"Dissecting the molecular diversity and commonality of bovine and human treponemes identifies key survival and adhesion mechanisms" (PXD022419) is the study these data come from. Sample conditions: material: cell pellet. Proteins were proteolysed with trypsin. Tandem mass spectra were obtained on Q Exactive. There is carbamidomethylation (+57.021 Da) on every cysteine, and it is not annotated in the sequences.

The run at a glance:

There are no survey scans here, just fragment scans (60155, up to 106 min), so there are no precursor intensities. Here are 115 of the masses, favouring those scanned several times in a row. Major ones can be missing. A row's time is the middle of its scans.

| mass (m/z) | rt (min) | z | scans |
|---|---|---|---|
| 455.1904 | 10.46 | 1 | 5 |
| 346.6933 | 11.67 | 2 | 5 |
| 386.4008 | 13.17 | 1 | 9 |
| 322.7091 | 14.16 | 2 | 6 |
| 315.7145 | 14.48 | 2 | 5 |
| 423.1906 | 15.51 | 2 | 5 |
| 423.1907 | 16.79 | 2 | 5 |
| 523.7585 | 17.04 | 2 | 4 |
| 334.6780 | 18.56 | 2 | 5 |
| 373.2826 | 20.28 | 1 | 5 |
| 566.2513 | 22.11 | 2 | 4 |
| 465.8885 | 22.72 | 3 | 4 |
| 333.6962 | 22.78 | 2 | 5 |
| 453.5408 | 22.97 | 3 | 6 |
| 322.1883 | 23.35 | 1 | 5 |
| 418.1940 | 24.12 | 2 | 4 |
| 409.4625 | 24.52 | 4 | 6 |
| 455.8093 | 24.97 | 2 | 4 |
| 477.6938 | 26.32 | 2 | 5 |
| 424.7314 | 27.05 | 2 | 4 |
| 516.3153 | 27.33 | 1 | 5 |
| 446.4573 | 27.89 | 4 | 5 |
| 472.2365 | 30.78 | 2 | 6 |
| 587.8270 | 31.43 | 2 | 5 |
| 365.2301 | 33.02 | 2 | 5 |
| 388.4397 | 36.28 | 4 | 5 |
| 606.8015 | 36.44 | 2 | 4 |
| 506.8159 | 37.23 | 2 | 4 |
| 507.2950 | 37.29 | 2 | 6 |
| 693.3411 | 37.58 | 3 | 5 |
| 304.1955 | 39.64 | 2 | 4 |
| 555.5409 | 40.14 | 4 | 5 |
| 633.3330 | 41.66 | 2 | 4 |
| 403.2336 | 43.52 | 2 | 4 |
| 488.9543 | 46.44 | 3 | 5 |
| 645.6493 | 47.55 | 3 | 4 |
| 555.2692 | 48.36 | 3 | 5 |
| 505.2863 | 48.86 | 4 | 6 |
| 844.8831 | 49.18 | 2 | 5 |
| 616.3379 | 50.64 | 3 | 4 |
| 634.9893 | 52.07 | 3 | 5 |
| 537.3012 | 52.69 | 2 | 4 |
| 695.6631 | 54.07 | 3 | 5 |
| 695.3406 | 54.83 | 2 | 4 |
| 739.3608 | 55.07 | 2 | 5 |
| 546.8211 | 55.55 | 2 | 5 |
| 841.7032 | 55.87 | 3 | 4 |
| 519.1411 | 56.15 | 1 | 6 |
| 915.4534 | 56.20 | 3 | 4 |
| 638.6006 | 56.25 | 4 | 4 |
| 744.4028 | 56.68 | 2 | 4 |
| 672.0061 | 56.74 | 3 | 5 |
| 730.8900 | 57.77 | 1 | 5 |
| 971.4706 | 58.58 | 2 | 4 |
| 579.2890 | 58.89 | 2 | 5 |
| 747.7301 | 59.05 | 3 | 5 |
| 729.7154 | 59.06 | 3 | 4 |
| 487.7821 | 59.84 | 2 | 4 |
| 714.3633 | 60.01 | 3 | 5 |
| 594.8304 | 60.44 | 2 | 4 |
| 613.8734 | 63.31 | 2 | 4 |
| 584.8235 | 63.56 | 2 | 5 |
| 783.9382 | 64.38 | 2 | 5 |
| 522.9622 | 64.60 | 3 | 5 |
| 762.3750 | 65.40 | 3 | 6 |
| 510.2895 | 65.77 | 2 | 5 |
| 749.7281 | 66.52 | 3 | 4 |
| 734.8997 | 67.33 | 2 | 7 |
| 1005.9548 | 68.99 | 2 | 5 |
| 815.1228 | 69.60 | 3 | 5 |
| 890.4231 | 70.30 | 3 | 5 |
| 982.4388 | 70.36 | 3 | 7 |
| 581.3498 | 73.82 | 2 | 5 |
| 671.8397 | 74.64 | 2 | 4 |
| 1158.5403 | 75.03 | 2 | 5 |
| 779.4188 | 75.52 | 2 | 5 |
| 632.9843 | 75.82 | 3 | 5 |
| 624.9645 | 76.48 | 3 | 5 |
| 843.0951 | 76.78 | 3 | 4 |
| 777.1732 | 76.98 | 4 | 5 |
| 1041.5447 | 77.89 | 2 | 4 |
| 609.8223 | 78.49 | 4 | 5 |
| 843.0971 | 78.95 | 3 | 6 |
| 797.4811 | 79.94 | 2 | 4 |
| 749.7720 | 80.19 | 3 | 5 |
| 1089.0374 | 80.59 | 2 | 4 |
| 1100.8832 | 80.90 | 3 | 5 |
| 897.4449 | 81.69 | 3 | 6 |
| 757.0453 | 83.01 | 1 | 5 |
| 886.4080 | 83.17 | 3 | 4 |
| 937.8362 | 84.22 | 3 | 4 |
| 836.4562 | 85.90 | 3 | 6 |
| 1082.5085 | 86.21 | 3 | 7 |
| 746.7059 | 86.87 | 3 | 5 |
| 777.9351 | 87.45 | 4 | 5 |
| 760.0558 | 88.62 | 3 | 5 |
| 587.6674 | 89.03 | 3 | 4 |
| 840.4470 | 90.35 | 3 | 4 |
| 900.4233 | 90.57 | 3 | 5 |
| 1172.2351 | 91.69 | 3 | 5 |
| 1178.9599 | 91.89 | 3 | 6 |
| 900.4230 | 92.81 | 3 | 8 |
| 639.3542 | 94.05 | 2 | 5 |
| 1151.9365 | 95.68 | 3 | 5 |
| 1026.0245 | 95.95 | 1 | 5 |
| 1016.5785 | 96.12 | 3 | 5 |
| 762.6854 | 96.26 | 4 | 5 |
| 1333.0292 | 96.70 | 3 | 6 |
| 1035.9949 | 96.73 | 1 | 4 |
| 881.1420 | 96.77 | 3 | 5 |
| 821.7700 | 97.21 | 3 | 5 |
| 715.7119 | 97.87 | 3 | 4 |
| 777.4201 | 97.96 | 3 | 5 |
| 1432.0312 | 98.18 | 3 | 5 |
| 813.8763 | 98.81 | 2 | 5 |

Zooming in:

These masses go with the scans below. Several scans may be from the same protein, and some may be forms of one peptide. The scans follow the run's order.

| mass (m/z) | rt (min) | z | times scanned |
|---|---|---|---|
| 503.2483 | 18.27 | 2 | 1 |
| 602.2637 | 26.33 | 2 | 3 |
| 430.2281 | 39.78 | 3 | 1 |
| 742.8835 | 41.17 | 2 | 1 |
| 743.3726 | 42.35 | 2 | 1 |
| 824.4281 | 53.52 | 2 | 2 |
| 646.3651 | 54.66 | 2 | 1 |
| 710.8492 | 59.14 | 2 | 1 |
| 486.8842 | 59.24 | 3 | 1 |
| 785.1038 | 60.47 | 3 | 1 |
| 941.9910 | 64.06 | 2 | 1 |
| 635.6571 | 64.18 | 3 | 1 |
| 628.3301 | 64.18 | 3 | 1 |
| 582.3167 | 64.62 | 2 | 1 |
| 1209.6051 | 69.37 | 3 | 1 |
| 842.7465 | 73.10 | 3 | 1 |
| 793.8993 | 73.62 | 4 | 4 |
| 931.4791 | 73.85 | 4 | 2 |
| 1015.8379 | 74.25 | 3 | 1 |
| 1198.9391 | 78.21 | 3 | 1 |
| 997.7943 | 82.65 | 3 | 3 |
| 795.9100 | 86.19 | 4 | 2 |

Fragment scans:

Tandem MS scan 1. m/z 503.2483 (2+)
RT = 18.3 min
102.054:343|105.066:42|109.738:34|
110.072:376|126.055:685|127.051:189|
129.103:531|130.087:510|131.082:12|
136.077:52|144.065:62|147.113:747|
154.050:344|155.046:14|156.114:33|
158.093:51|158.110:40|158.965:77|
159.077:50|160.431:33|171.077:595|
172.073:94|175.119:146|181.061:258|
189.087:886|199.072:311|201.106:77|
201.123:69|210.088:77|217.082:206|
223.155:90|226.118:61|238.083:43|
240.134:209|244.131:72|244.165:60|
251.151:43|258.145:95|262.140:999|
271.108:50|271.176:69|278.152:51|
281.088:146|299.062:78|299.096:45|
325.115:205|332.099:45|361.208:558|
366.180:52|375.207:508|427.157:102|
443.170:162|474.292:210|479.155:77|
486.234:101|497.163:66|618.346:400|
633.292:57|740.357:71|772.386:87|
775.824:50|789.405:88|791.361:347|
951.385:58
Marked peaks: y1 +K at 147.11, y2 +D at 262.14, y3 +V at 361.21, y4 +I at 474.29, y6 +GS at 618.35, y8 +GN at 789.41, b2 +ES at 217.08, y1-H2O at 129.10, y1-NH3 at 130.09, y2-H2O at 244.13, y8-NH3 at 772.39, b2-H2O at 199.07, b5-H2O at 427.16, a1 at 102.05, a2 at 189.09, int. GN at 172.07, int. SI at 201.12, int. GSI-H2O at 240.13, int. GSI at 258.15
Proposed peptide: ESGNGSIVDK
Reliability: almost certain, 99%
Close rivals: none

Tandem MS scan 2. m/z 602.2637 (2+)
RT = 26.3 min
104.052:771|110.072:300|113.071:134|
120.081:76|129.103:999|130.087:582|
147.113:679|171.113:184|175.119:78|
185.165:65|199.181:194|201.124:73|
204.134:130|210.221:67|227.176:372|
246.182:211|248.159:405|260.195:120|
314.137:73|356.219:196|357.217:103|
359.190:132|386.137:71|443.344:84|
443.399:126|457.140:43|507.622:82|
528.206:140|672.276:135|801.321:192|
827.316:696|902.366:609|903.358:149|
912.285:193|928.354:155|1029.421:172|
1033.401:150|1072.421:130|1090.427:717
Marked peaks: y1 +K at 147.11, y2 +T at 248.16, y6 at 672.28, y7 +E at 801.32, y8 +T at 902.37, y9 +M at 1033.40, y10 +G at 1090.43, b2 +LG at 171.11, b8 at 827.32, y1-H2O at 129.10, y1-NH3 at 130.09, y3-H2O at 359.19, y10-H2O at 1072.42, immonium M at 104.05
Proposed peptide: LGMTETGDETK plus a sodium ion in place of a proton (+21.982 Da), site not determined
Reliability: highly likely, 90%
Close rivals: none

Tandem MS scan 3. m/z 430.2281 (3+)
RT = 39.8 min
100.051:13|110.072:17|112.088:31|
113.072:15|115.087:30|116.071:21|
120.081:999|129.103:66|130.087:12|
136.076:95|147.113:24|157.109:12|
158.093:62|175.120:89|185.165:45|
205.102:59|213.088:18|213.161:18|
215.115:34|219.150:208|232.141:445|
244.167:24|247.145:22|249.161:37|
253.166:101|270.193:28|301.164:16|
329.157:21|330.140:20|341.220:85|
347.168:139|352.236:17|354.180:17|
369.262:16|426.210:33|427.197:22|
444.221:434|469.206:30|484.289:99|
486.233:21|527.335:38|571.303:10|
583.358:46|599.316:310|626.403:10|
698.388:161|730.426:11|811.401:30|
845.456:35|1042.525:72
Marked peaks: y1 +R at 175.12, y2 +G at 232.14, y3 +N[Deamidated] at 347.17, y4 +P at 444.22, y9 at 1042.53, y10^2 +V at 571.30, b2 +FV at 247.15, b6 at 730.43, b7 +D at 845.46, y1-H2O at 157.11, y1-NH3 at 158.09, y2-NH3 at 215.12, y3-H2O at 329.16, y3-NH3 at 330.14, y4-H2O at 426.21, y4-NH3 at 427.20, a2 at 219.15, int. VI-CO at 185.17, int. DP at 213.09, int. VI at 213.16, int. IR at 270.19, int. VIR at 369.26, int. IRVD at 484.29, int. RVDD at 486.23, immonium R-NH3 at 112.09, immonium F at 120.08
Proposed peptide: FVIRVDDPN[Deamidated]GR
Reliability: almost certain, 99%
Close rivals: none

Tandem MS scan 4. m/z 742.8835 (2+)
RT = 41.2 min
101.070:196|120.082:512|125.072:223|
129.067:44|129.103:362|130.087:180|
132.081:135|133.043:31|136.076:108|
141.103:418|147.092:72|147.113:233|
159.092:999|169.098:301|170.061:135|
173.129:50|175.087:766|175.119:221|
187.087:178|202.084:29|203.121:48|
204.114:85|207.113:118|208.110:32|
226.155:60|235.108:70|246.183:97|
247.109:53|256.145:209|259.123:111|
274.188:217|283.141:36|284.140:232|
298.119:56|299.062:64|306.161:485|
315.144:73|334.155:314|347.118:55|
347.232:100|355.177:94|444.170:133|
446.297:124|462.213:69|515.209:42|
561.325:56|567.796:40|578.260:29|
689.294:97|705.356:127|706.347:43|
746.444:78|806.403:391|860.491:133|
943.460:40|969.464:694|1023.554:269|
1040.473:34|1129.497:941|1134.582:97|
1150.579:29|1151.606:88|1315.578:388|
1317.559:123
Marked peaks: y1 +K at 147.11, y2 +V at 246.18, y3 +T at 347.23, y4 +V at 446.30, y5 +D at 561.33, y7 +GK at 746.44, y8 +N at 860.49, y9 +Y at 1023.55, y10 +Q at 1151.61, b2 +FW at 334.16, b3 +Q at 462.21, y1-H2O at 129.10, y1-NH3 at 130.09, y10-NH3 at 1134.58, y10-NH3^2 at 567.80, a2 at 306.16, immonium Q at 101.07, immonium F at 120.08, immonium Y at 136.08, immonium W at 159.09
Proposed peptide: FWQYNGKDVTVK
Reliability: almost certain, 99%
Close rivals: none

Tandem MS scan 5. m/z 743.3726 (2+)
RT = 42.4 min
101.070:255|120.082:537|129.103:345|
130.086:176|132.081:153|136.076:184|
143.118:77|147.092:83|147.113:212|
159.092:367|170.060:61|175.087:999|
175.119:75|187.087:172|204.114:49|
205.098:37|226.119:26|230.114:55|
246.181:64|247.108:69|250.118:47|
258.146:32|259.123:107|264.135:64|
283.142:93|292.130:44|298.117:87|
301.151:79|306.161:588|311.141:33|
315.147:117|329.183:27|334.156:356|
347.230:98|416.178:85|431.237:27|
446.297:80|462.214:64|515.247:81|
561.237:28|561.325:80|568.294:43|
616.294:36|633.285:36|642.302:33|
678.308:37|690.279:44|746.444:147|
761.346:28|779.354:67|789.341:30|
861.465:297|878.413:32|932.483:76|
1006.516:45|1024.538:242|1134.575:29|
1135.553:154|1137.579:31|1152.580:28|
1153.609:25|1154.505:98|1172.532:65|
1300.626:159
Against scan 4, the neutral mass is about 0.98 Da heavier. Recurring here: scan 4's b2, b3, y1, y2, y3, y4, y5 and y7. Moved by the same mass: scan 4's y8 to 861.47, y9 to 1024.54, y10 to 1152.58.
Marked peaks: y1 +K at 147.11, y2 +V at 246.18, y3 +T at 347.23, y4 +V at 446.30, y5 +D at 561.33, y7 +GK at 746.44, y8 +N[Deamidated] at 861.47, y8^2 at 431.24, y9 +Y at 1024.54, y10 +Q at 1152.58, b2 +FW at 334.16, b3 +Q at 462.21, y1-H2O at 129.10, y1-NH3 at 130.09, y9-H2O at 1006.52, y10-H2O at 1134.58, y10-NH3 at 1135.55, a2 at 306.16, int. QY-CO at 264.14, int. QY at 292.13, int. N[Deamidated]GK at 301.15, int. WQ at 315.15, int. N[Deamidated]GKD at 416.18, immonium Q at 101.07, immonium F at 120.08, immonium Y at 136.08, immonium W at 159.09
Proposed peptide: FWQYN[Deamidated]GKDVTVK
Reliability: almost certain, 99%
Close rivals: none

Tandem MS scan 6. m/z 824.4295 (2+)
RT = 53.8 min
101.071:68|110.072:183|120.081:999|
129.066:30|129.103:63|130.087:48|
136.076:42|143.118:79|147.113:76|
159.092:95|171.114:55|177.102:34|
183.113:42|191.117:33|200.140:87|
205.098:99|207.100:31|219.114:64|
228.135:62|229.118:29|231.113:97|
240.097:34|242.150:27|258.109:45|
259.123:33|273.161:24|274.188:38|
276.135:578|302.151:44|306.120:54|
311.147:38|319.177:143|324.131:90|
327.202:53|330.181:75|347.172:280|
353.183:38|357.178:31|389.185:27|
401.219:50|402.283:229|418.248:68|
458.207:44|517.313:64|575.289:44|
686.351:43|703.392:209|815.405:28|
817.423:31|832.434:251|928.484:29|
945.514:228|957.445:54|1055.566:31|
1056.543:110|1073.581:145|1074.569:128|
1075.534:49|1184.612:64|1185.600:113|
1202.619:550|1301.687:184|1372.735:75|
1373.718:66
Marked peaks: y1 +K at 147.11, y3 +RV at 402.28, y4 +D at 517.31, y5 +W at 703.39, y6 +E at 832.43, y7 +L at 945.51, y8 +Q at 1073.58, y9 +E at 1202.62, y10 +V at 1301.69, y11 +A at 1372.74, b2 +AG at 129.07, b3 +F at 276.14, b4 +A at 347.17, b6 +VE at 575.29, y1-H2O at 129.10, y1-NH3 at 130.09, y6-NH3 at 815.41, y7-NH3 at 928.48, y8-H2O at 1055.57, y8-NH3 at 1056.54, y9-H2O at 1184.61, y9-NH3 at 1185.60, a2 at 101.07, a4 at 319.18, int. AV-CO at 143.12, int. AV at 171.11, int. GF-CO at 177.10, int. FA-CO at 191.12, int. GF at 205.10, int. FA at 219.11, int. VE at 229.12, int. EQ-H2O at 240.10, int. QL at 242.15, int. EQ at 258.11, int. VEQ at 357.18, immonium F at 120.08, immonium W at 159.09
Proposed peptide: AGFAVEQLEWDRVK
Reliability: almost certain, 99%
Close rivals: none

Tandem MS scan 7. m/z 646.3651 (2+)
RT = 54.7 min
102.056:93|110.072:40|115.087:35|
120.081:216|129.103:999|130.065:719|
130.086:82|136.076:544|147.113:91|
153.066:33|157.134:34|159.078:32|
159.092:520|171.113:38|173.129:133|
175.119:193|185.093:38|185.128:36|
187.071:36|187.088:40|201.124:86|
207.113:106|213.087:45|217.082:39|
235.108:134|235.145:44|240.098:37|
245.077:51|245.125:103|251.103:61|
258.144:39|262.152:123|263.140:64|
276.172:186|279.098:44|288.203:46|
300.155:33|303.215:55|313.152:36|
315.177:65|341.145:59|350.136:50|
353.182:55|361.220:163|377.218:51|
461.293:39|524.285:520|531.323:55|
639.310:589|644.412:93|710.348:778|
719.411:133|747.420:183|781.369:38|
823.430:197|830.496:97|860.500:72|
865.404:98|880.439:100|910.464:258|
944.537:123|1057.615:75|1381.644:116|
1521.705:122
Marked peaks: y1 +K at 147.11, y2 +R at 303.22, y4 +ID at 531.32, y5 +L at 644.41, y6 +W at 830.50, y7 +N at 944.54, y8 +L at 1057.62, b2 +YA at 235.11, y1-H2O at 129.10, y1-NH3 at 130.09, a2 at 207.11, immonium Y at 136.08, immonium W at 159.09
Proposed peptide: YALNWLIDRK
Reliability: almost certain, 99%
Close rivals: none
Apparently also in the isolation window: FKTTSSEVKEDEWTSLADYVSR, 4+, precursor 645.32. Ions: y1 at 175.12, y2 at 262.15, b2 at 276.17, y3 at 361.22, b3 at 377.22, y4 at 524.29, y5 at 639.31, y6 at 710.35, y7 at 823.43, b8 at 880.44, y8 at 910.46, b12 at 1381.64

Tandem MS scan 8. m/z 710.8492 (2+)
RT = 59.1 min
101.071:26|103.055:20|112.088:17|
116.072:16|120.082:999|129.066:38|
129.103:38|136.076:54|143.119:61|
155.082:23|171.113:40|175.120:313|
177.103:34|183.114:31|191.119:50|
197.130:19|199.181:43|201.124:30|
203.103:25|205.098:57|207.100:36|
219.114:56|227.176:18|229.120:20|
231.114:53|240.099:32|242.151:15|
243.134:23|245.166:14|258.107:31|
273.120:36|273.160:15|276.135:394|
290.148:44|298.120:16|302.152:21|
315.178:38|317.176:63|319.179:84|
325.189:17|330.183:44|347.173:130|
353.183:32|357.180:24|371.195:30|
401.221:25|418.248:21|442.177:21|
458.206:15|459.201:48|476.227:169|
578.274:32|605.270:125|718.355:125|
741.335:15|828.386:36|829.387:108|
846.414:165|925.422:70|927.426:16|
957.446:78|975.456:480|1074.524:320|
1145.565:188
Compared with scan 6, this peptide measures about 227.16 Da lighter. The peaks in common include that scan's b2, b3 and b4. Shifted by that mass: that scan's y3 to 175.12 (y1 here), y4 to 290.15 (y2 here), y5 to 476.23 (y3 here), y6 to 605.27 (y4 here), y7 to 718.36 (y5 here).
Marked peaks: y1 +R at 175.12, y2 +D at 290.15, y3 +W at 476.23, y4 +E at 605.27, y5 +L at 718.36, y6 +Q at 846.41, y7 +E at 975.46, y8 +V at 1074.52, y9 +A at 1145.57, b2 +AG at 129.07, b3 +F at 276.14, b4 +A at 347.17, y2-NH3 at 273.12, y3-NH3 at 459.20, y6-NH3 at 829.39, y7-H2O at 957.45, a2 at 101.07, a4 at 319.18, int. AV-CO at 143.12, int. AV at 171.11, int. GF-CO at 177.10, int. FA-CO at 191.12, int. VE-CO at 201.12, int. GF at 205.10, int. FA at 219.11, int. VE at 229.12, int. EQ-H2O at 240.10, int. QL at 242.15, int. LE at 243.13, int. EQ at 258.11, int. EQL-H2O at 353.18, int. VEQ at 357.18, int. EQL at 371.20, immonium R-NH3 at 112.09, immonium F at 120.08
Proposed peptide: AGFAVEQLEWDR
Reliability: almost certain, 99%
Close rivals: none

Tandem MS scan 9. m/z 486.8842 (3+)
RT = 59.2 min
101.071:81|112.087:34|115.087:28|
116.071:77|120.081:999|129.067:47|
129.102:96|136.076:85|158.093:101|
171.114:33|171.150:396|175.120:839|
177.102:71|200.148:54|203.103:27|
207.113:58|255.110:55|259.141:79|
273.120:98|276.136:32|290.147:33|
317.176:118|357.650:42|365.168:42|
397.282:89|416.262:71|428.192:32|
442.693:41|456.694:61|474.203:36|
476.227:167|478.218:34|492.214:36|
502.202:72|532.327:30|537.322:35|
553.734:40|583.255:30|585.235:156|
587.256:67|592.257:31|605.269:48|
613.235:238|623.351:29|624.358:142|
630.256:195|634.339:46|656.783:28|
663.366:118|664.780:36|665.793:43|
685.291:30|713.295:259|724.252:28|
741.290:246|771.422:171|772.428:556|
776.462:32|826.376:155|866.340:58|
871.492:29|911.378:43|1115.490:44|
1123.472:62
Against scan 8, the neutral mass is about 37.95 Da heavier. The peaks in common include scan 8's b2, b3, y1, y2, y3 and y4.
Marked peaks: y1 +R at 175.12, y2 +D at 290.15, y3 +W at 476.23, y4 +E at 605.27, y9^2 at 592.26, y10^2 +F at 665.79, b2 +AG at 129.07, b3 +F at 276.14, b6 +AVE[Cation:Ca] at 613.24, b7 +Q at 741.29, y1-NH3 at 158.09, y2-NH3 at 273.12, y4-H2O at 587.26, y9-H2O^2 at 583.26, y10-H2O^2 at 656.78, a2 at 101.07, a6 at 585.24, a7 at 713.30, int. AV at 171.11, immonium R-NH3 at 112.09, immonium F at 120.08
Proposed peptide: AGFAVEQLEWDR, carrying a calcium ion in place of two protons (+37.947 Da) at an undetermined site
Reliability: highly likely, 90%
Close rivals: none

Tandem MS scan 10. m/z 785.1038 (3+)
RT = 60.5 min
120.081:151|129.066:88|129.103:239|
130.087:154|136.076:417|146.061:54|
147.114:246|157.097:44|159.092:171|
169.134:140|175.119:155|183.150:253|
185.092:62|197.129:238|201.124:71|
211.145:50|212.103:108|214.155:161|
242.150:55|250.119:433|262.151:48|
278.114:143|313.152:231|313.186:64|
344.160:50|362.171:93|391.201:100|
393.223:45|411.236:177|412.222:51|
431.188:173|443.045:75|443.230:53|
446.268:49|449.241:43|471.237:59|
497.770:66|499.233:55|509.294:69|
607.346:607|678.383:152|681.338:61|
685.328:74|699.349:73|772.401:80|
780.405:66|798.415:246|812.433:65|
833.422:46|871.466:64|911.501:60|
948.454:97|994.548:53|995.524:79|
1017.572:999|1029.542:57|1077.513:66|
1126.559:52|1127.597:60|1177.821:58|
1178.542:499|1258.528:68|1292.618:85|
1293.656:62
Marked peaks: y1 +K at 147.11, y5 at 607.35, y6 +A at 678.38, y9 +PNK at 1017.57, y9^2 at 509.29, b2 +VP at 197.13, b5 +SGA at 412.22, b7 +WS at 685.33, b8 +L at 798.42, b9 +I at 911.50, y1-H2O at 129.10, y1-NH3 at 130.09, b8-H2O at 780.41, b10-H2O at 994.55, b19-NH3^2 at 995.52, a2 at 169.13, int. GA at 129.07, int. PS-CO at 157.10, int. PI-CO at 183.15, int. PS at 185.09, int. SL at 201.12, int. PI at 211.15, int. NP at 212.10, int. TNP at 313.15, int. PYT-H2O at 344.16, int. PYT at 362.17, int. PNKA at 411.24, int. PSGAW at 499.23, immonium Y at 136.08, immonium W at 159.09
Proposed peptide: VPSGAWSLITNPIPNKAPYTVK
Reliability: highly likely, 90%
Close rivals: none
Apparently also in the isolation window: NYITEDLNSWTGR, 2+, precursor 784.87. Ions: y1 at 175.12, b2 at 278.11, b3 at 391.20, y7 at 833.42, y8 at 948.45, y10 at 1178.54

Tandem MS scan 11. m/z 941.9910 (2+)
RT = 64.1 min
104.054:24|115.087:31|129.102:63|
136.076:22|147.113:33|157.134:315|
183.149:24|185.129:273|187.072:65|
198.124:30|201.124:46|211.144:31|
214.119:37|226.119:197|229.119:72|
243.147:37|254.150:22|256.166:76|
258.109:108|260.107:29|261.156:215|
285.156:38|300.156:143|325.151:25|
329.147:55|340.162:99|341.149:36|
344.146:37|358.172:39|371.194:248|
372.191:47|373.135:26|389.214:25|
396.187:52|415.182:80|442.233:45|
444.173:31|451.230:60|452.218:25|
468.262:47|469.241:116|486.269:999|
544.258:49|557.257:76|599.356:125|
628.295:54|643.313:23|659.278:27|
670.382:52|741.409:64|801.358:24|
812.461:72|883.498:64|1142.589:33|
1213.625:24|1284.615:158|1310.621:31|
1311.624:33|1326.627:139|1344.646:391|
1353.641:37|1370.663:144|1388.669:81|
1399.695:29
Marked peaks: y1 +K at 147.11, y2 +N at 261.16, y3 +Q at 389.21, y4 +P at 486.27, y5 +L at 599.36, y6 +A at 670.38, y8 +AA at 812.46, y9 +A at 883.50, y11 +MQ at 1142.59, y12 +A at 1213.63, y14 +DA at 1399.70, b2 +AI at 185.13, b3 +A at 256.17, b4 +D at 371.19, b14 at 1284.62, y1-H2O at 129.10, y2-H2O at 243.15, y3-NH3 at 372.19, y4-NH3 at 469.24, a2 at 157.13, int. LP-CO at 183.15, int. AD at 187.07, int. PQ-CO at 198.12, int. DI-CO at 201.12, int. LP at 211.14, int. AAA at 214.12, int. PQ at 226.12, int. DI at 229.12, int. DAA at 258.11, int. MQ at 260.11, int. AAAA at 285.16, int. IAD at 300.16, int. PQN at 340.16, int. DID at 344.15, int. ADID at 415.18, immonium M at 104.05
Proposed peptide: AIADIDAAMQAAAALPQNK
Reliability: almost certain, 99%
Close rivals: none

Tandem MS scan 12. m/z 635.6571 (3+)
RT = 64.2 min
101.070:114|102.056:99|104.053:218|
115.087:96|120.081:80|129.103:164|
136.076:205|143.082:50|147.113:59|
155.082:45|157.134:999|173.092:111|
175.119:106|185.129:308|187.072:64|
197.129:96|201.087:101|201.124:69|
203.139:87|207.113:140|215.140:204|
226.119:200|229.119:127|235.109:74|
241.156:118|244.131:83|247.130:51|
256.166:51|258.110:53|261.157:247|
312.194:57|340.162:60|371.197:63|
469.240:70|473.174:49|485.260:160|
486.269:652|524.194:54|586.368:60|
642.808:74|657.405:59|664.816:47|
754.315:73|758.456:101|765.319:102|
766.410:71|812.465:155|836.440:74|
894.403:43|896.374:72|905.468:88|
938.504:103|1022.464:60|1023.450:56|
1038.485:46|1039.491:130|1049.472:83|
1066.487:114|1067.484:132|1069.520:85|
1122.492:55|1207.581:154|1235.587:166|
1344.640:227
Relative to scan 11, the neutral mass is about 21.98 Da heavier. Shared peaks include scan 11's b2, b3, b4, y1, y2, y4 and y8.
Marked peaks: y1 +K at 147.11, y2 +N at 261.16, y4 +PQ at 486.27, y8 at 812.47, b2 +AI at 185.13, b3 +A at 256.17, b4 +D at 371.20, b9 at 894.40, b10 +Q at 1022.46, y1-H2O at 129.10, y2-NH3 at 244.13, y4-NH3 at 469.24, a2 at 157.13, int. PQN at 340.16, immonium Q at 101.07, immonium M at 104.05
Proposed peptide: AIADIDAAMQAAAALPQNK plus a sodium ion in place of a proton (+21.982 Da), site not determined
Reliability: highly likely, 90%
Close rivals: none

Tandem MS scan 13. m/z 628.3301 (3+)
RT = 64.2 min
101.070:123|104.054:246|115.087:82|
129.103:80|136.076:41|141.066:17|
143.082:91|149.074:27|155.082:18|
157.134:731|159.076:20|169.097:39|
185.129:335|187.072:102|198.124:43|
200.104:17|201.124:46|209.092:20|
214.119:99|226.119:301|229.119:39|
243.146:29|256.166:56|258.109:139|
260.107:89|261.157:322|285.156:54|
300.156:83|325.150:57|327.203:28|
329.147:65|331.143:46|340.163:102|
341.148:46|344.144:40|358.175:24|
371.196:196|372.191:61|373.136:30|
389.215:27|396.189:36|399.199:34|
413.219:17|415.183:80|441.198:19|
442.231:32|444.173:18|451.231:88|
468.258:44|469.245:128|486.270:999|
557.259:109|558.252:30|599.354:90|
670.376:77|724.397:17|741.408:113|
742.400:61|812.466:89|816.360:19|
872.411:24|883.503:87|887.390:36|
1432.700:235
Same neutral mass as scan 11, at another charge and at about the same time. The peaks in common include scan 11's b3, b4, y2, y3, y4, y5, y8 and y9.
Marked peaks: y2 +NK at 261.16, y3 +Q at 389.22, y4 +P at 486.27, y5 +L at 599.35, y8 +AAA at 812.47, y9 +A at 883.50, b2 +AI at 185.13, b3 +A at 256.17, b4 +D at 371.20, b9 at 872.41, y1-H2O at 129.10, y2-H2O at 243.15, y3-NH3 at 372.19, y4-H2O at 468.26, y4-NH3 at 469.25, y7-NH3 at 724.40, a2 at 157.13, int. AA-CO at 115.09, int. AA at 143.08, int. AD-CO at 159.08, int. AD at 187.07, int. PQ-CO at 198.12, int. QA at 200.10, int. DI-CO at 201.12, int. AAA at 214.12, int. PQ at 226.12, int. DI at 229.12, int. DAA at 258.11, int. MQ at 260.11, int. AAAA at 285.16, int. IAD at 300.16, int. AAAL at 327.20, int. AMQ at 331.14, int. PQN at 340.16, int. DID at 344.14, int. ADID at 415.18, immonium Q at 101.07, immonium M at 104.05
Proposed peptide: AIADIDAAMQAAAALPQNK
Reliability: almost certain, 99%
Close rivals: none

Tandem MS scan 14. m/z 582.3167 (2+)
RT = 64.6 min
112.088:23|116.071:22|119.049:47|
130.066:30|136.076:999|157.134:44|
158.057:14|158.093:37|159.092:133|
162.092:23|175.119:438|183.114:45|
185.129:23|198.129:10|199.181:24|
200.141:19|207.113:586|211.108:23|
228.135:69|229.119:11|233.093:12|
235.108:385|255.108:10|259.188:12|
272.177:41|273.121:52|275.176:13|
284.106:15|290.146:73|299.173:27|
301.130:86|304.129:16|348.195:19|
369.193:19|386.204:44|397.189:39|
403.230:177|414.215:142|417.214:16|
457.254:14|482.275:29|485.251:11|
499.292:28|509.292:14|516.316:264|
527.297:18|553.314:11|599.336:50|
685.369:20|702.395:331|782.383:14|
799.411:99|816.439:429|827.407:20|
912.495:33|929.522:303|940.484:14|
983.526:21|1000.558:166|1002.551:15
Compared with scan 7, this peptide measures about 128.10 Da lighter. Recurring here: that scan's b2. Moved by the same mass: that scan's y2 to 175.12 (y1 here), y4 to 403.23 (y3 here), y5 to 516.32 (y4 here), y6 to 702.40 (y5 here), y7 to 816.44 (y6 here).
Marked peaks: y1 +R at 175.12, y2 +D at 290.15, y3 +I at 403.23, y4 +L at 516.32, y5 +W at 702.40, y6 +N at 816.44, y7 +L at 929.52, y8 +A at 1000.56, b2 +YA at 235.11, b3 +L at 348.20, y1-NH3 at 158.09, y2-NH3 at 273.12, y3-NH3 at 386.20, y4-NH3 at 499.29, y5-NH3 at 685.37, y6-NH3 at 799.41, y7-NH3 at 912.50, y8-NH3 at 983.53, a2 at 207.11, int. AL-CO at 157.13, int. AL at 185.13, int. LN-CO at 200.14, int. LN at 228.14, int. ID at 229.12, int. ALN at 299.17, int. NW at 301.13, int. LNW at 414.22, int. ALNW at 485.25, int. LNWL at 527.30, immonium R-NH3 at 112.09, immonium Y at 136.08, immonium W at 159.09
Proposed peptide: YALNWLIDR
Reliability: almost certain, 99%
Close rivals: none

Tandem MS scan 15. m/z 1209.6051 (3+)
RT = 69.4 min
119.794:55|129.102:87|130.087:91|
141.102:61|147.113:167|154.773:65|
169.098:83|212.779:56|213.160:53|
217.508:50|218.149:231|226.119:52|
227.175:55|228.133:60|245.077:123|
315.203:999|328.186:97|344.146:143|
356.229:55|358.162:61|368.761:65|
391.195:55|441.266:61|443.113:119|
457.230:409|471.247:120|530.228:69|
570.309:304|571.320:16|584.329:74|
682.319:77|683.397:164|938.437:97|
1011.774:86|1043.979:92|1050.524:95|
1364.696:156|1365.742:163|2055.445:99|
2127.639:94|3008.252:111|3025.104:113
Marked peaks: y1 +K at 147.11, y2 +A at 218.15, y3 +P at 315.20, b2 +IV at 213.16, b3 +D at 328.19, b4 +E at 457.23, b5 +I at 570.31, b6 +L at 683.40, y1-H2O at 129.10, y1-NH3 at 130.09, int. PA-CO at 141.10, int. PA at 169.10, int. PQ at 226.12, int. IL at 227.18, int. NL at 228.13, int. DE at 245.08, int. VDE at 344.15, int. DEI at 358.16, int. YNL at 391.20, int. DEIL at 471.25
Proposed peptide: IVDEILLGEGM[Oxidation]PQMTSM[Oxidation]TVGQPGTYQYNLIPAK
Reliability: less likely, 30%
Close rivals: IVDEILLGEGMPQM[Oxidation]TSM[Oxidation]TVGQPGTYQYNLIPAK, less likely, 30%; IVDEILLGEGM[Oxidation]PQM[Oxidation]TSMTVGQPGTYQYNLIPAK, less likely, 25%
Same sequence; the site is what is uncertain.

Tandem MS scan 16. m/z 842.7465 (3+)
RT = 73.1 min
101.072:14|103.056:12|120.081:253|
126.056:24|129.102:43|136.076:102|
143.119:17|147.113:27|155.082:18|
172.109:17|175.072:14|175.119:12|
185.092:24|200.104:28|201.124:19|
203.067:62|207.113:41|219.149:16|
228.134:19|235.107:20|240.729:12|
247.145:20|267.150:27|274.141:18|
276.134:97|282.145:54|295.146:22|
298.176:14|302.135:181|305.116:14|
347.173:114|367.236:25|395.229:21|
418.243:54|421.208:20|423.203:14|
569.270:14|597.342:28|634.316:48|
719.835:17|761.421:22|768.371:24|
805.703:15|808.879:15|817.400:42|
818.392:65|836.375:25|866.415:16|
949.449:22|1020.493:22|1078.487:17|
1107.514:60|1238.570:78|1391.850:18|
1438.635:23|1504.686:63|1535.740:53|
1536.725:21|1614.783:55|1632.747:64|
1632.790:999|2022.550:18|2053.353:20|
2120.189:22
Marked peaks: y1 +K at 147.11, y3 +RD at 418.24, y5 +TD at 634.32, y7 +SD at 836.38, y8 +L at 949.45, y9 +A at 1020.49, y11 +MS at 1238.57, y14 +PSI at 1535.74, y14^2 at 768.37, y15 +P at 1632.79, b2 +SD at 203.07, b3 +V at 302.14, y1-H2O at 129.10, y15-H2O at 1614.78, a2 at 175.07, a3 at 274.14, int. QA-CO at 172.11, int. PS at 185.09, int. QA at 200.10, int. SI at 201.12, int. VF-CO at 219.15, int. VF at 247.15, int. FF-CO at 267.15, int. FQ at 276.13, int. PPS at 282.15, int. FF at 295.15, int. PSI at 298.18, int. FQA at 347.17, int. PPSI at 395.23, int. FFQ at 423.20, immonium Q at 101.07, immonium F at 120.08
Proposed peptide: SDVFFQAVPPSIMSALSDTDRDK
Reliability: almost certain, 99%
Close rivals: none

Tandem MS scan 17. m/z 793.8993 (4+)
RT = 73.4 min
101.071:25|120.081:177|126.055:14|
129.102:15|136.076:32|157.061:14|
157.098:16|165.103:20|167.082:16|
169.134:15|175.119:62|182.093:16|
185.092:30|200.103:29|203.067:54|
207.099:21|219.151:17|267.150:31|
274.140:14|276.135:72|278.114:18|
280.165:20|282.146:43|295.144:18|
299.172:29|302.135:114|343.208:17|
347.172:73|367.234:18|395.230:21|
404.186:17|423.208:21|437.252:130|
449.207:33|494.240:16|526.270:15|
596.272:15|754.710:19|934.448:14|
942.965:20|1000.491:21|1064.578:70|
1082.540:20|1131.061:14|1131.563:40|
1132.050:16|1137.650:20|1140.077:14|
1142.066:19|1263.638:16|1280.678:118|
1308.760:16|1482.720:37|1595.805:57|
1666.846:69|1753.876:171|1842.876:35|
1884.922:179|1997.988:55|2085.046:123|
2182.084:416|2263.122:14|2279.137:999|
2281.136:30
Against scan 16, this peptide measures about 646.35 Da heavier. Shared peaks include that scan's b2 and b3. Moved by the same mass: scan 16's y3 to 1064.58 (y8 here), y7 to 1482.72 (y12 here), y8 to 1595.81 (y13 here), y9 to 1666.85 (y14 here), y11 to 1884.92 (y16 here).
Marked peaks: y1 +R at 175.12, y3 +VY at 437.25, y8 at 1064.58, y12 at 1482.72, y13 +L at 1595.81, y14 +A at 1666.85, y15 +S at 1753.88, y16 +M at 1884.92, y16^2 at 942.97, y17 +I at 1997.99, y18 +S at 2085.05, y19 +P at 2182.08, y20 +P at 2279.14, y20^2 at 1140.08, b2 +SD at 203.07, b3 +V at 302.14, b4 +F at 449.21, b5 +F at 596.27, y10-NH3 at 1263.64, y16-NH3^2 at 934.45, y19-H2O^2 at 1082.54, y20-H2O^2 at 1131.06, y20-NH3^2 at 1131.56, a3 at 274.14, int. PS-CO at 157.10, int. PS-H2O at 167.08, int. PS at 185.09, int. QA at 200.10, int. FF-CO at 267.15, int. FQ at 276.14, int. PPS at 282.15, int. FF at 295.14, int. QAV at 299.17, int. FQA at 347.17, int. PPSI at 395.23, int. FFQA at 494.24, int. PPSIM at 526.27, immonium Q at 101.07, immonium F at 120.08, immonium Y at 136.08
Proposed peptide: SDVFFQAVPPSIMSALSDTDRDKLDVYR
Reliability: almost certain, 99%
Close rivals: none

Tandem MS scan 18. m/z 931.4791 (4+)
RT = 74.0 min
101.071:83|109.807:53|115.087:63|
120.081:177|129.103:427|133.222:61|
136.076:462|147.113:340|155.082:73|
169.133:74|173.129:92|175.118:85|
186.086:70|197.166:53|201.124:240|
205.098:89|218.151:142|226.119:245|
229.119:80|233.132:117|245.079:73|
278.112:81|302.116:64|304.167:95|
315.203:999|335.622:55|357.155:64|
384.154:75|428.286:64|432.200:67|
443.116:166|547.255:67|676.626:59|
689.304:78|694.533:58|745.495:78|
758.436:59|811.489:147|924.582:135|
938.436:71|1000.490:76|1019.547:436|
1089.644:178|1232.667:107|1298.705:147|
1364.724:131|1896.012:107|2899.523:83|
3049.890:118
Marked peaks: y1 +K at 147.11, y2 +A at 218.15, y3 +P at 315.20, y4 +I at 428.29, y12 at 1364.72, b7 at 811.49, b8 +L at 924.58, b12 at 1298.71, y1-H2O at 129.10, y2-NH3 at 201.12, int. PG at 155.08, int. GQ at 186.09, int. PQ at 226.12, int. DE at 245.08, int. YN at 278.11, int. PGTYQ at 547.26, immonium Q at 101.07, immonium Y at 136.08
Proposed peptide: KIVDEILLGEGMPQMTSMTVGQPGTYQYNLIPAK
Reliability: about even, 60%
Close rivals: other, about even, 40%

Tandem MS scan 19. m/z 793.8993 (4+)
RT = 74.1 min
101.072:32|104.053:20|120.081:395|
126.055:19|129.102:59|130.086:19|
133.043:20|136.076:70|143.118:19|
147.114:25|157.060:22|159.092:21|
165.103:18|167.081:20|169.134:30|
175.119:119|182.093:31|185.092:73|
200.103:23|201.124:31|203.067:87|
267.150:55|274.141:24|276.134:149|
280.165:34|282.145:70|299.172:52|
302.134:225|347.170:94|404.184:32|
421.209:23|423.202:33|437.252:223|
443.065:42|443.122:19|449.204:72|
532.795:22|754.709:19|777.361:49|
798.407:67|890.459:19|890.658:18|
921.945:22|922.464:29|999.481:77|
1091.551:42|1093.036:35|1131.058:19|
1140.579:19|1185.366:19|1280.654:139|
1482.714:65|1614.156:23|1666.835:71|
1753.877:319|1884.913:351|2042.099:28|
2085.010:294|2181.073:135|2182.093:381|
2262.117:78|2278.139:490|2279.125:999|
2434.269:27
The same precursor as scan 17. Recurring here: that scan's y3, y12, y14, y15, y16, y18, y19 and y20.
Marked peaks: y1 +R at 175.12, y3 +VY at 437.25, y8^2 at 532.80, y10 +TD at 1280.65, y12 +SD at 1482.71, y13^2 +L at 798.41, y14 +A at 1666.84, y15 +S at 1753.88, y16 +M at 1884.91, y18 +SI at 2085.01, y19 +P at 2182.09, y19^2 at 1091.55, y20 +P at 2279.13, b2 +SD at 203.07, b3 +V at 302.13, b4 +F at 449.20, y7-H2O at 890.46, y20-NH3 at 2262.12, y20-H2O^2 at 1131.06, b7-H2O at 777.36, a3 at 274.14, a4 at 421.21, int. PS-H2O at 167.08, int. PS at 185.09, int. QA at 200.10, int. SI at 201.12, int. FQ at 276.13, int. PPS at 282.15, int. QAV at 299.17, int. FQA at 347.17, int. FFQ at 423.20, immonium Q at 101.07, immonium M at 104.05, immonium F at 120.08, immonium Y at 136.08
Proposed peptide: SDVFFQAVPPSIMSALSDTDRDKLDVYR
Reliability: almost certain, 99%
Close rivals: none

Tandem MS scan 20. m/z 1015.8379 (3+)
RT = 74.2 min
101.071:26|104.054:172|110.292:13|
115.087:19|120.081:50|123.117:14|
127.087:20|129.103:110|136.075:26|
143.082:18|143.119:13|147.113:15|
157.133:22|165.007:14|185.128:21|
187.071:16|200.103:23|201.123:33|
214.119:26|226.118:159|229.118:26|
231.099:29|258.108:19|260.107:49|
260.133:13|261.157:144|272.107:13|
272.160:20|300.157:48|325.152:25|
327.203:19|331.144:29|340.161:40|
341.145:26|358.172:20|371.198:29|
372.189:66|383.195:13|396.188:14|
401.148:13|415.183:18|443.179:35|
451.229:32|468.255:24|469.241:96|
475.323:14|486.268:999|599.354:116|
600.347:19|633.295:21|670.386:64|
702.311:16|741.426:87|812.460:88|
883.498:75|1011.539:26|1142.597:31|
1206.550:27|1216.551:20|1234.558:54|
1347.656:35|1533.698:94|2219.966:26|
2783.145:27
Compared with scan 13, this peptide measures about 1162.52 Da heavier. Recurring here: scan 13's y2, y4, y5, y8 and y9. Moved by the same mass: scan 13's b2 to 1347.66 (b13 here), b4 to 1533.70 (b15 here).
Marked peaks: y1 +K at 147.11, y2 +N at 261.16, y4 +PQ at 486.27, y5 +L at 599.35, y6 +A at 670.39, y7 +A at 741.43, y8 +A at 812.46, y9 +A at 883.50, y10 +Q at 1011.54, y11 +M at 1142.60, b6 at 633.30, b12 at 1234.56, b13 +I at 1347.66, b15 +AD at 1533.70, y1-H2O at 129.10, y3-NH3 at 372.19, y4-H2O at 468.26, y4-NH3 at 469.24, b12-H2O at 1216.55, a2 at 143.12, int. AA-CO at 115.09, int. AA at 143.08, int. AI-CO at 157.13, int. AI at 185.13, int. AD at 187.07, int. QA at 200.10, int. DI-CO at 201.12, int. AAA at 214.12, int. PQ at 226.12, int. DI at 229.12, int. TE at 231.10, int. DAA at 258.11, int. MQ at 260.11, int. IAD at 300.16, int. AAAL at 327.20, int. AMQ at 331.14, int. PQN at 340.16, int. ADID at 415.18, immonium Q at 101.07, immonium M at 104.05
Proposed peptide: LGMTETGDETKAIADIDAAMQAAAALPQNK
Reliability: highly likely, 90%
Close rivals: none

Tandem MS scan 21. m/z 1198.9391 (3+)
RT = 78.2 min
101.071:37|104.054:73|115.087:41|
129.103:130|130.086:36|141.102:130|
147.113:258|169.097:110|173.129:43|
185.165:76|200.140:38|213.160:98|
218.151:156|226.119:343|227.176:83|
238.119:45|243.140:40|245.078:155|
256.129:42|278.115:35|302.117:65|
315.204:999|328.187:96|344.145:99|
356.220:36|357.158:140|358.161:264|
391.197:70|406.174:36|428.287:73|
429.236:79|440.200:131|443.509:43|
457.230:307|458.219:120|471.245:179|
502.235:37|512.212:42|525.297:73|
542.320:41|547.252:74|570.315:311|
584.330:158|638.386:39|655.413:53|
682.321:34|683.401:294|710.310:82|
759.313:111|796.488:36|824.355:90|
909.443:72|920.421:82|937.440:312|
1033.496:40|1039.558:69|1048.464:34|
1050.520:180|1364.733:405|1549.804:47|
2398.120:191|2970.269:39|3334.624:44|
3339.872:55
Marked peaks: y1 +K at 147.11, y2 +A at 218.15, y3 +P at 315.20, y4 +I at 428.29, y6 +NL at 655.41, y12 at 1364.73, y14 +GQ at 1549.80, b2 +IV at 213.16, b3 +D at 328.19, b4 +E at 457.23, b5 +I at 570.32, b6 +L at 683.40, b7 +L at 796.49, y1-H2O at 129.10, y1-NH3 at 130.09, y2-H2O at 200.14, y6-NH3 at 638.39, a2 at 185.17, a4 at 429.24, a5 at 542.32, int. PA-CO at 141.10, int. PA at 169.10, int. PQ at 226.12, int. IL at 227.18, int. PGT-H2O at 238.12, int. DE at 245.08, int. PGT at 256.13, int. YN at 278.12, int. VDE at 344.15, int. EIL at 356.22, int. MPQ at 357.16, int. DEI at 358.16, int. YNL at 391.20, int. QYN at 406.17, int. DEIL at 471.25, int. PGTYQ at 547.25, immonium Q at 101.07, immonium M at 104.05
Proposed peptide: IVDEILLGEGMPQMTSMTVGQPGTYQYNLIPAK
Reliability: highly likely, 90%
Close rivals: none

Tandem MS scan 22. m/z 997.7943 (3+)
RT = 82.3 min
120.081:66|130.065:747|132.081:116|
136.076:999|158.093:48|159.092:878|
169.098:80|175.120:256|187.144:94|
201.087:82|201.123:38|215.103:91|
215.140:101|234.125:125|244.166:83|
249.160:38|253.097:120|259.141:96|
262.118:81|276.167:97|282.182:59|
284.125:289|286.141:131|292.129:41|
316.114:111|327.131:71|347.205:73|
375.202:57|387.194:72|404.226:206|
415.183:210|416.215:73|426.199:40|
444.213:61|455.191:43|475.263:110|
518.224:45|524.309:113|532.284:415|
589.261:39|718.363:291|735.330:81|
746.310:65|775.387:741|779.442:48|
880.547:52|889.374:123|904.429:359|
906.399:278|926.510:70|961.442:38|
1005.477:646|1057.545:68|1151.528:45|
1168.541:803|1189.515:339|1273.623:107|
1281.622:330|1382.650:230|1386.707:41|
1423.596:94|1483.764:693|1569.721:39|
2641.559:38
Marked peaks: y1 +R at 175.12, y2 +T at 276.17, y3 +A at 347.21, y4 +G at 404.23, y5 +A at 475.26, y6 +G at 532.28, y7 +W at 718.36, y8 +G at 775.39, y9 +E at 904.43, y10 +T at 1005.48, y11 +Y at 1168.54, y12 +L at 1281.62, b5 at 444.21, b7 +YQ at 735.33, b9 +GN at 906.40, b12 +PAD at 1189.52, y1-NH3 at 158.09, y2-NH3 at 259.14, b4-H2O at 327.13, b5-H2O at 426.20, b6-H2O at 589.26, b9-NH3 at 889.37, a5 at 416.22, int. PA at 169.10, int. TL-CO at 187.14, int. TV at 201.12, int. TL at 215.14, int. PAD at 284.13, int. YQ at 292.13, int. PADYA at 518.22, immonium Y at 136.08, immonium W at 159.09
Proposed peptide: AN[Deamidated]GTVYQGNPADYAWTLYTEGWGAGATR
Reliability: highly likely, 95%
Close rivals: none

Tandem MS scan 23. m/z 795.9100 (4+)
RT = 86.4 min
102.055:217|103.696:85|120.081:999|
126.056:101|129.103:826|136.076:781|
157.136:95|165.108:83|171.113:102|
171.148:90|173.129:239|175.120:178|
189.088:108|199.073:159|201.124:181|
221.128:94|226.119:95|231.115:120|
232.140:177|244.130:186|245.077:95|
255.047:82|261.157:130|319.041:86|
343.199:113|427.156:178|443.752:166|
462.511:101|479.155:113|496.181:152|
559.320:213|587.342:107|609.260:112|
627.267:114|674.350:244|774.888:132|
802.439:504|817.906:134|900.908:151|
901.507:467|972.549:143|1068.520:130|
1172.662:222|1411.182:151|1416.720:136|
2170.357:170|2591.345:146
Marked peaks: y1 +R at 175.12, y2 +G at 232.14, y5 +VVE at 559.32, y6 +D at 674.35, y7 +K at 802.44, y8 +V at 901.51, y9 +A at 972.55, y11 +SL at 1172.66, y13 +DE at 1416.72, y15^2 +SM at 817.91, b2-H2O at 199.07, b5-H2O at 427.16, b7-H2O at 627.27, b11-H2O at 1068.52, a1 at 102.06, a2 at 189.09, int. AV at 171.11, int. SI-CO at 173.13, int. SI at 201.12, int. DK at 244.13, int. DE at 245.08, int. VDK at 343.20, immonium F at 120.08
Proposed peptide: ESGNGSIVDKVIFTVSMDESLAVKDVVEGR
Reliability: highly likely, 90%
Close rivals: none

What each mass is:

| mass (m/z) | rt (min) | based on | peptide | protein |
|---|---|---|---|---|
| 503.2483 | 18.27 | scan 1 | ESGNGSIVDK | Solute-binding protein family 5 domain-containing protein (A0A0B7GZT4) |
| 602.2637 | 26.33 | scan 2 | LGMTETGDETK with a sodium ion in place of a proton (+21.982 Da); the site is not settled | Solute-binding protein family 5 domain-containing protein (A0A0B7GZT4) |
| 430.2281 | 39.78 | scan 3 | FVIRVDDPN[Deamidated]GR | Solute-binding protein family 5 domain-containing protein (A0A0B7GZT4) |
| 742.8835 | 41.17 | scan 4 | FWQYNGKDVTVK | Solute-binding protein family 5 domain-containing protein (A0A0B7GZT4) |
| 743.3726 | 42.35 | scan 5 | FWQYN[Deamidated]GKDVTVK | Solute-binding protein family 5 domain-containing protein (A0A0B7GZT4) |
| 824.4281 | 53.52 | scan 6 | AGFAVEQLEWDRVK | Solute-binding protein family 5 domain-containing protein (A0A0B7GZT4) |
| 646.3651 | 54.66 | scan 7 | YALNWLIDRK | Solute-binding protein family 5 domain-containing protein (A0A0B7GZT4) |
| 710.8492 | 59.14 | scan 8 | AGFAVEQLEWDR | Solute-binding protein family 5 domain-containing protein (A0A0B7GZT4) |
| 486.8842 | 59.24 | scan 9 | AGFAVEQLEWDR plus a calcium ion in place of two protons (+37.947 Da), site not determined | Solute-binding protein family 5 domain-containing protein (A0A0B7GZT4) |
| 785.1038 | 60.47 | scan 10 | VPSGAWSLITNPIPNKAPYTVK | Solute-binding protein family 5 domain-containing protein (A0A0B7GZT4) |
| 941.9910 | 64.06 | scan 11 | AIADIDAAMQAAAALPQNK | Solute-binding protein family 5 domain-containing protein (A0A0B7GZT4) |
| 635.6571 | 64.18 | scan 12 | AIADIDAAMQAAAALPQNK plus a sodium ion in place of a proton (+21.982 Da), site not determined | Solute-binding protein family 5 domain-containing protein (A0A0B7GZT4) |
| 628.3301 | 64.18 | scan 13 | AIADIDAAMQAAAALPQNK | Solute-binding protein family 5 domain-containing protein (A0A0B7GZT4) |
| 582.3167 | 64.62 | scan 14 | YALNWLIDR | Solute-binding protein family 5 domain-containing protein (A0A0B7GZT4) |
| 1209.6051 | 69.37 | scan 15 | IVDEILLGEGM[Oxidation]PQMTSM[Oxidation]TVGQPGTYQYNLIPAK (site uncertain) | Solute-binding protein family 5 domain-containing protein (A0A0B7GZT4) |
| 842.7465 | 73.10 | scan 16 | SDVFFQAVPPSIMSALSDTDRDK | Solute-binding protein family 5 domain-containing protein (A0A0B7GZT4) |
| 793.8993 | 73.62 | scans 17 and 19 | SDVFFQAVPPSIMSALSDTDRDKLDVYR | Solute-binding protein family 5 domain-containing protein (A0A0B7GZT4) |
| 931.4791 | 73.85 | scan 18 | KIVDEILLGEGMPQMTSMTVGQPGTYQYNLIPAK (uncertain) | Solute-binding protein family 5 domain-containing protein (A0A0B7GZT4), if the peptide is right |
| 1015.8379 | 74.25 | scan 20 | LGMTETGDETKAIADIDAAMQAAAALPQNK | Solute-binding protein family 5 domain-containing protein (A0A0B7GZT4) |
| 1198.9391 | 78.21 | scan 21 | IVDEILLGEGMPQMTSMTVGQPGTYQYNLIPAK | Solute-binding protein family 5 domain-containing protein (A0A0B7GZT4) |
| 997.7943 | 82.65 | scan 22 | AN[Deamidated]GTVYQGNPADYAWTLYTEGWGAGATR | Solute-binding protein family 5 domain-containing protein (A0A0B7GZT4) |
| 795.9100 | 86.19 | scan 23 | ESGNGSIVDKVIFTVSMDESLAVKDVVEGR | Solute-binding protein family 5 domain-containing protein (A0A0B7GZT4) |

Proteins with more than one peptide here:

- Scans 1, 2, 3, 4, 5, 6, 7, 8, 9, 10, 11, 12, 13, 14, 15, 16, 17, 19, 20, 21, 22 and 23: 16 peptides of Solute-binding protein family 5 domain-containing protein (TPHV1_70020, A0A0B7GZT4, Treponema phagedenis). These scans cover residues 35-114, 132-141, 143-205, 214-236 and 250-291 of its 860 residues. Scan 18 may belong here too.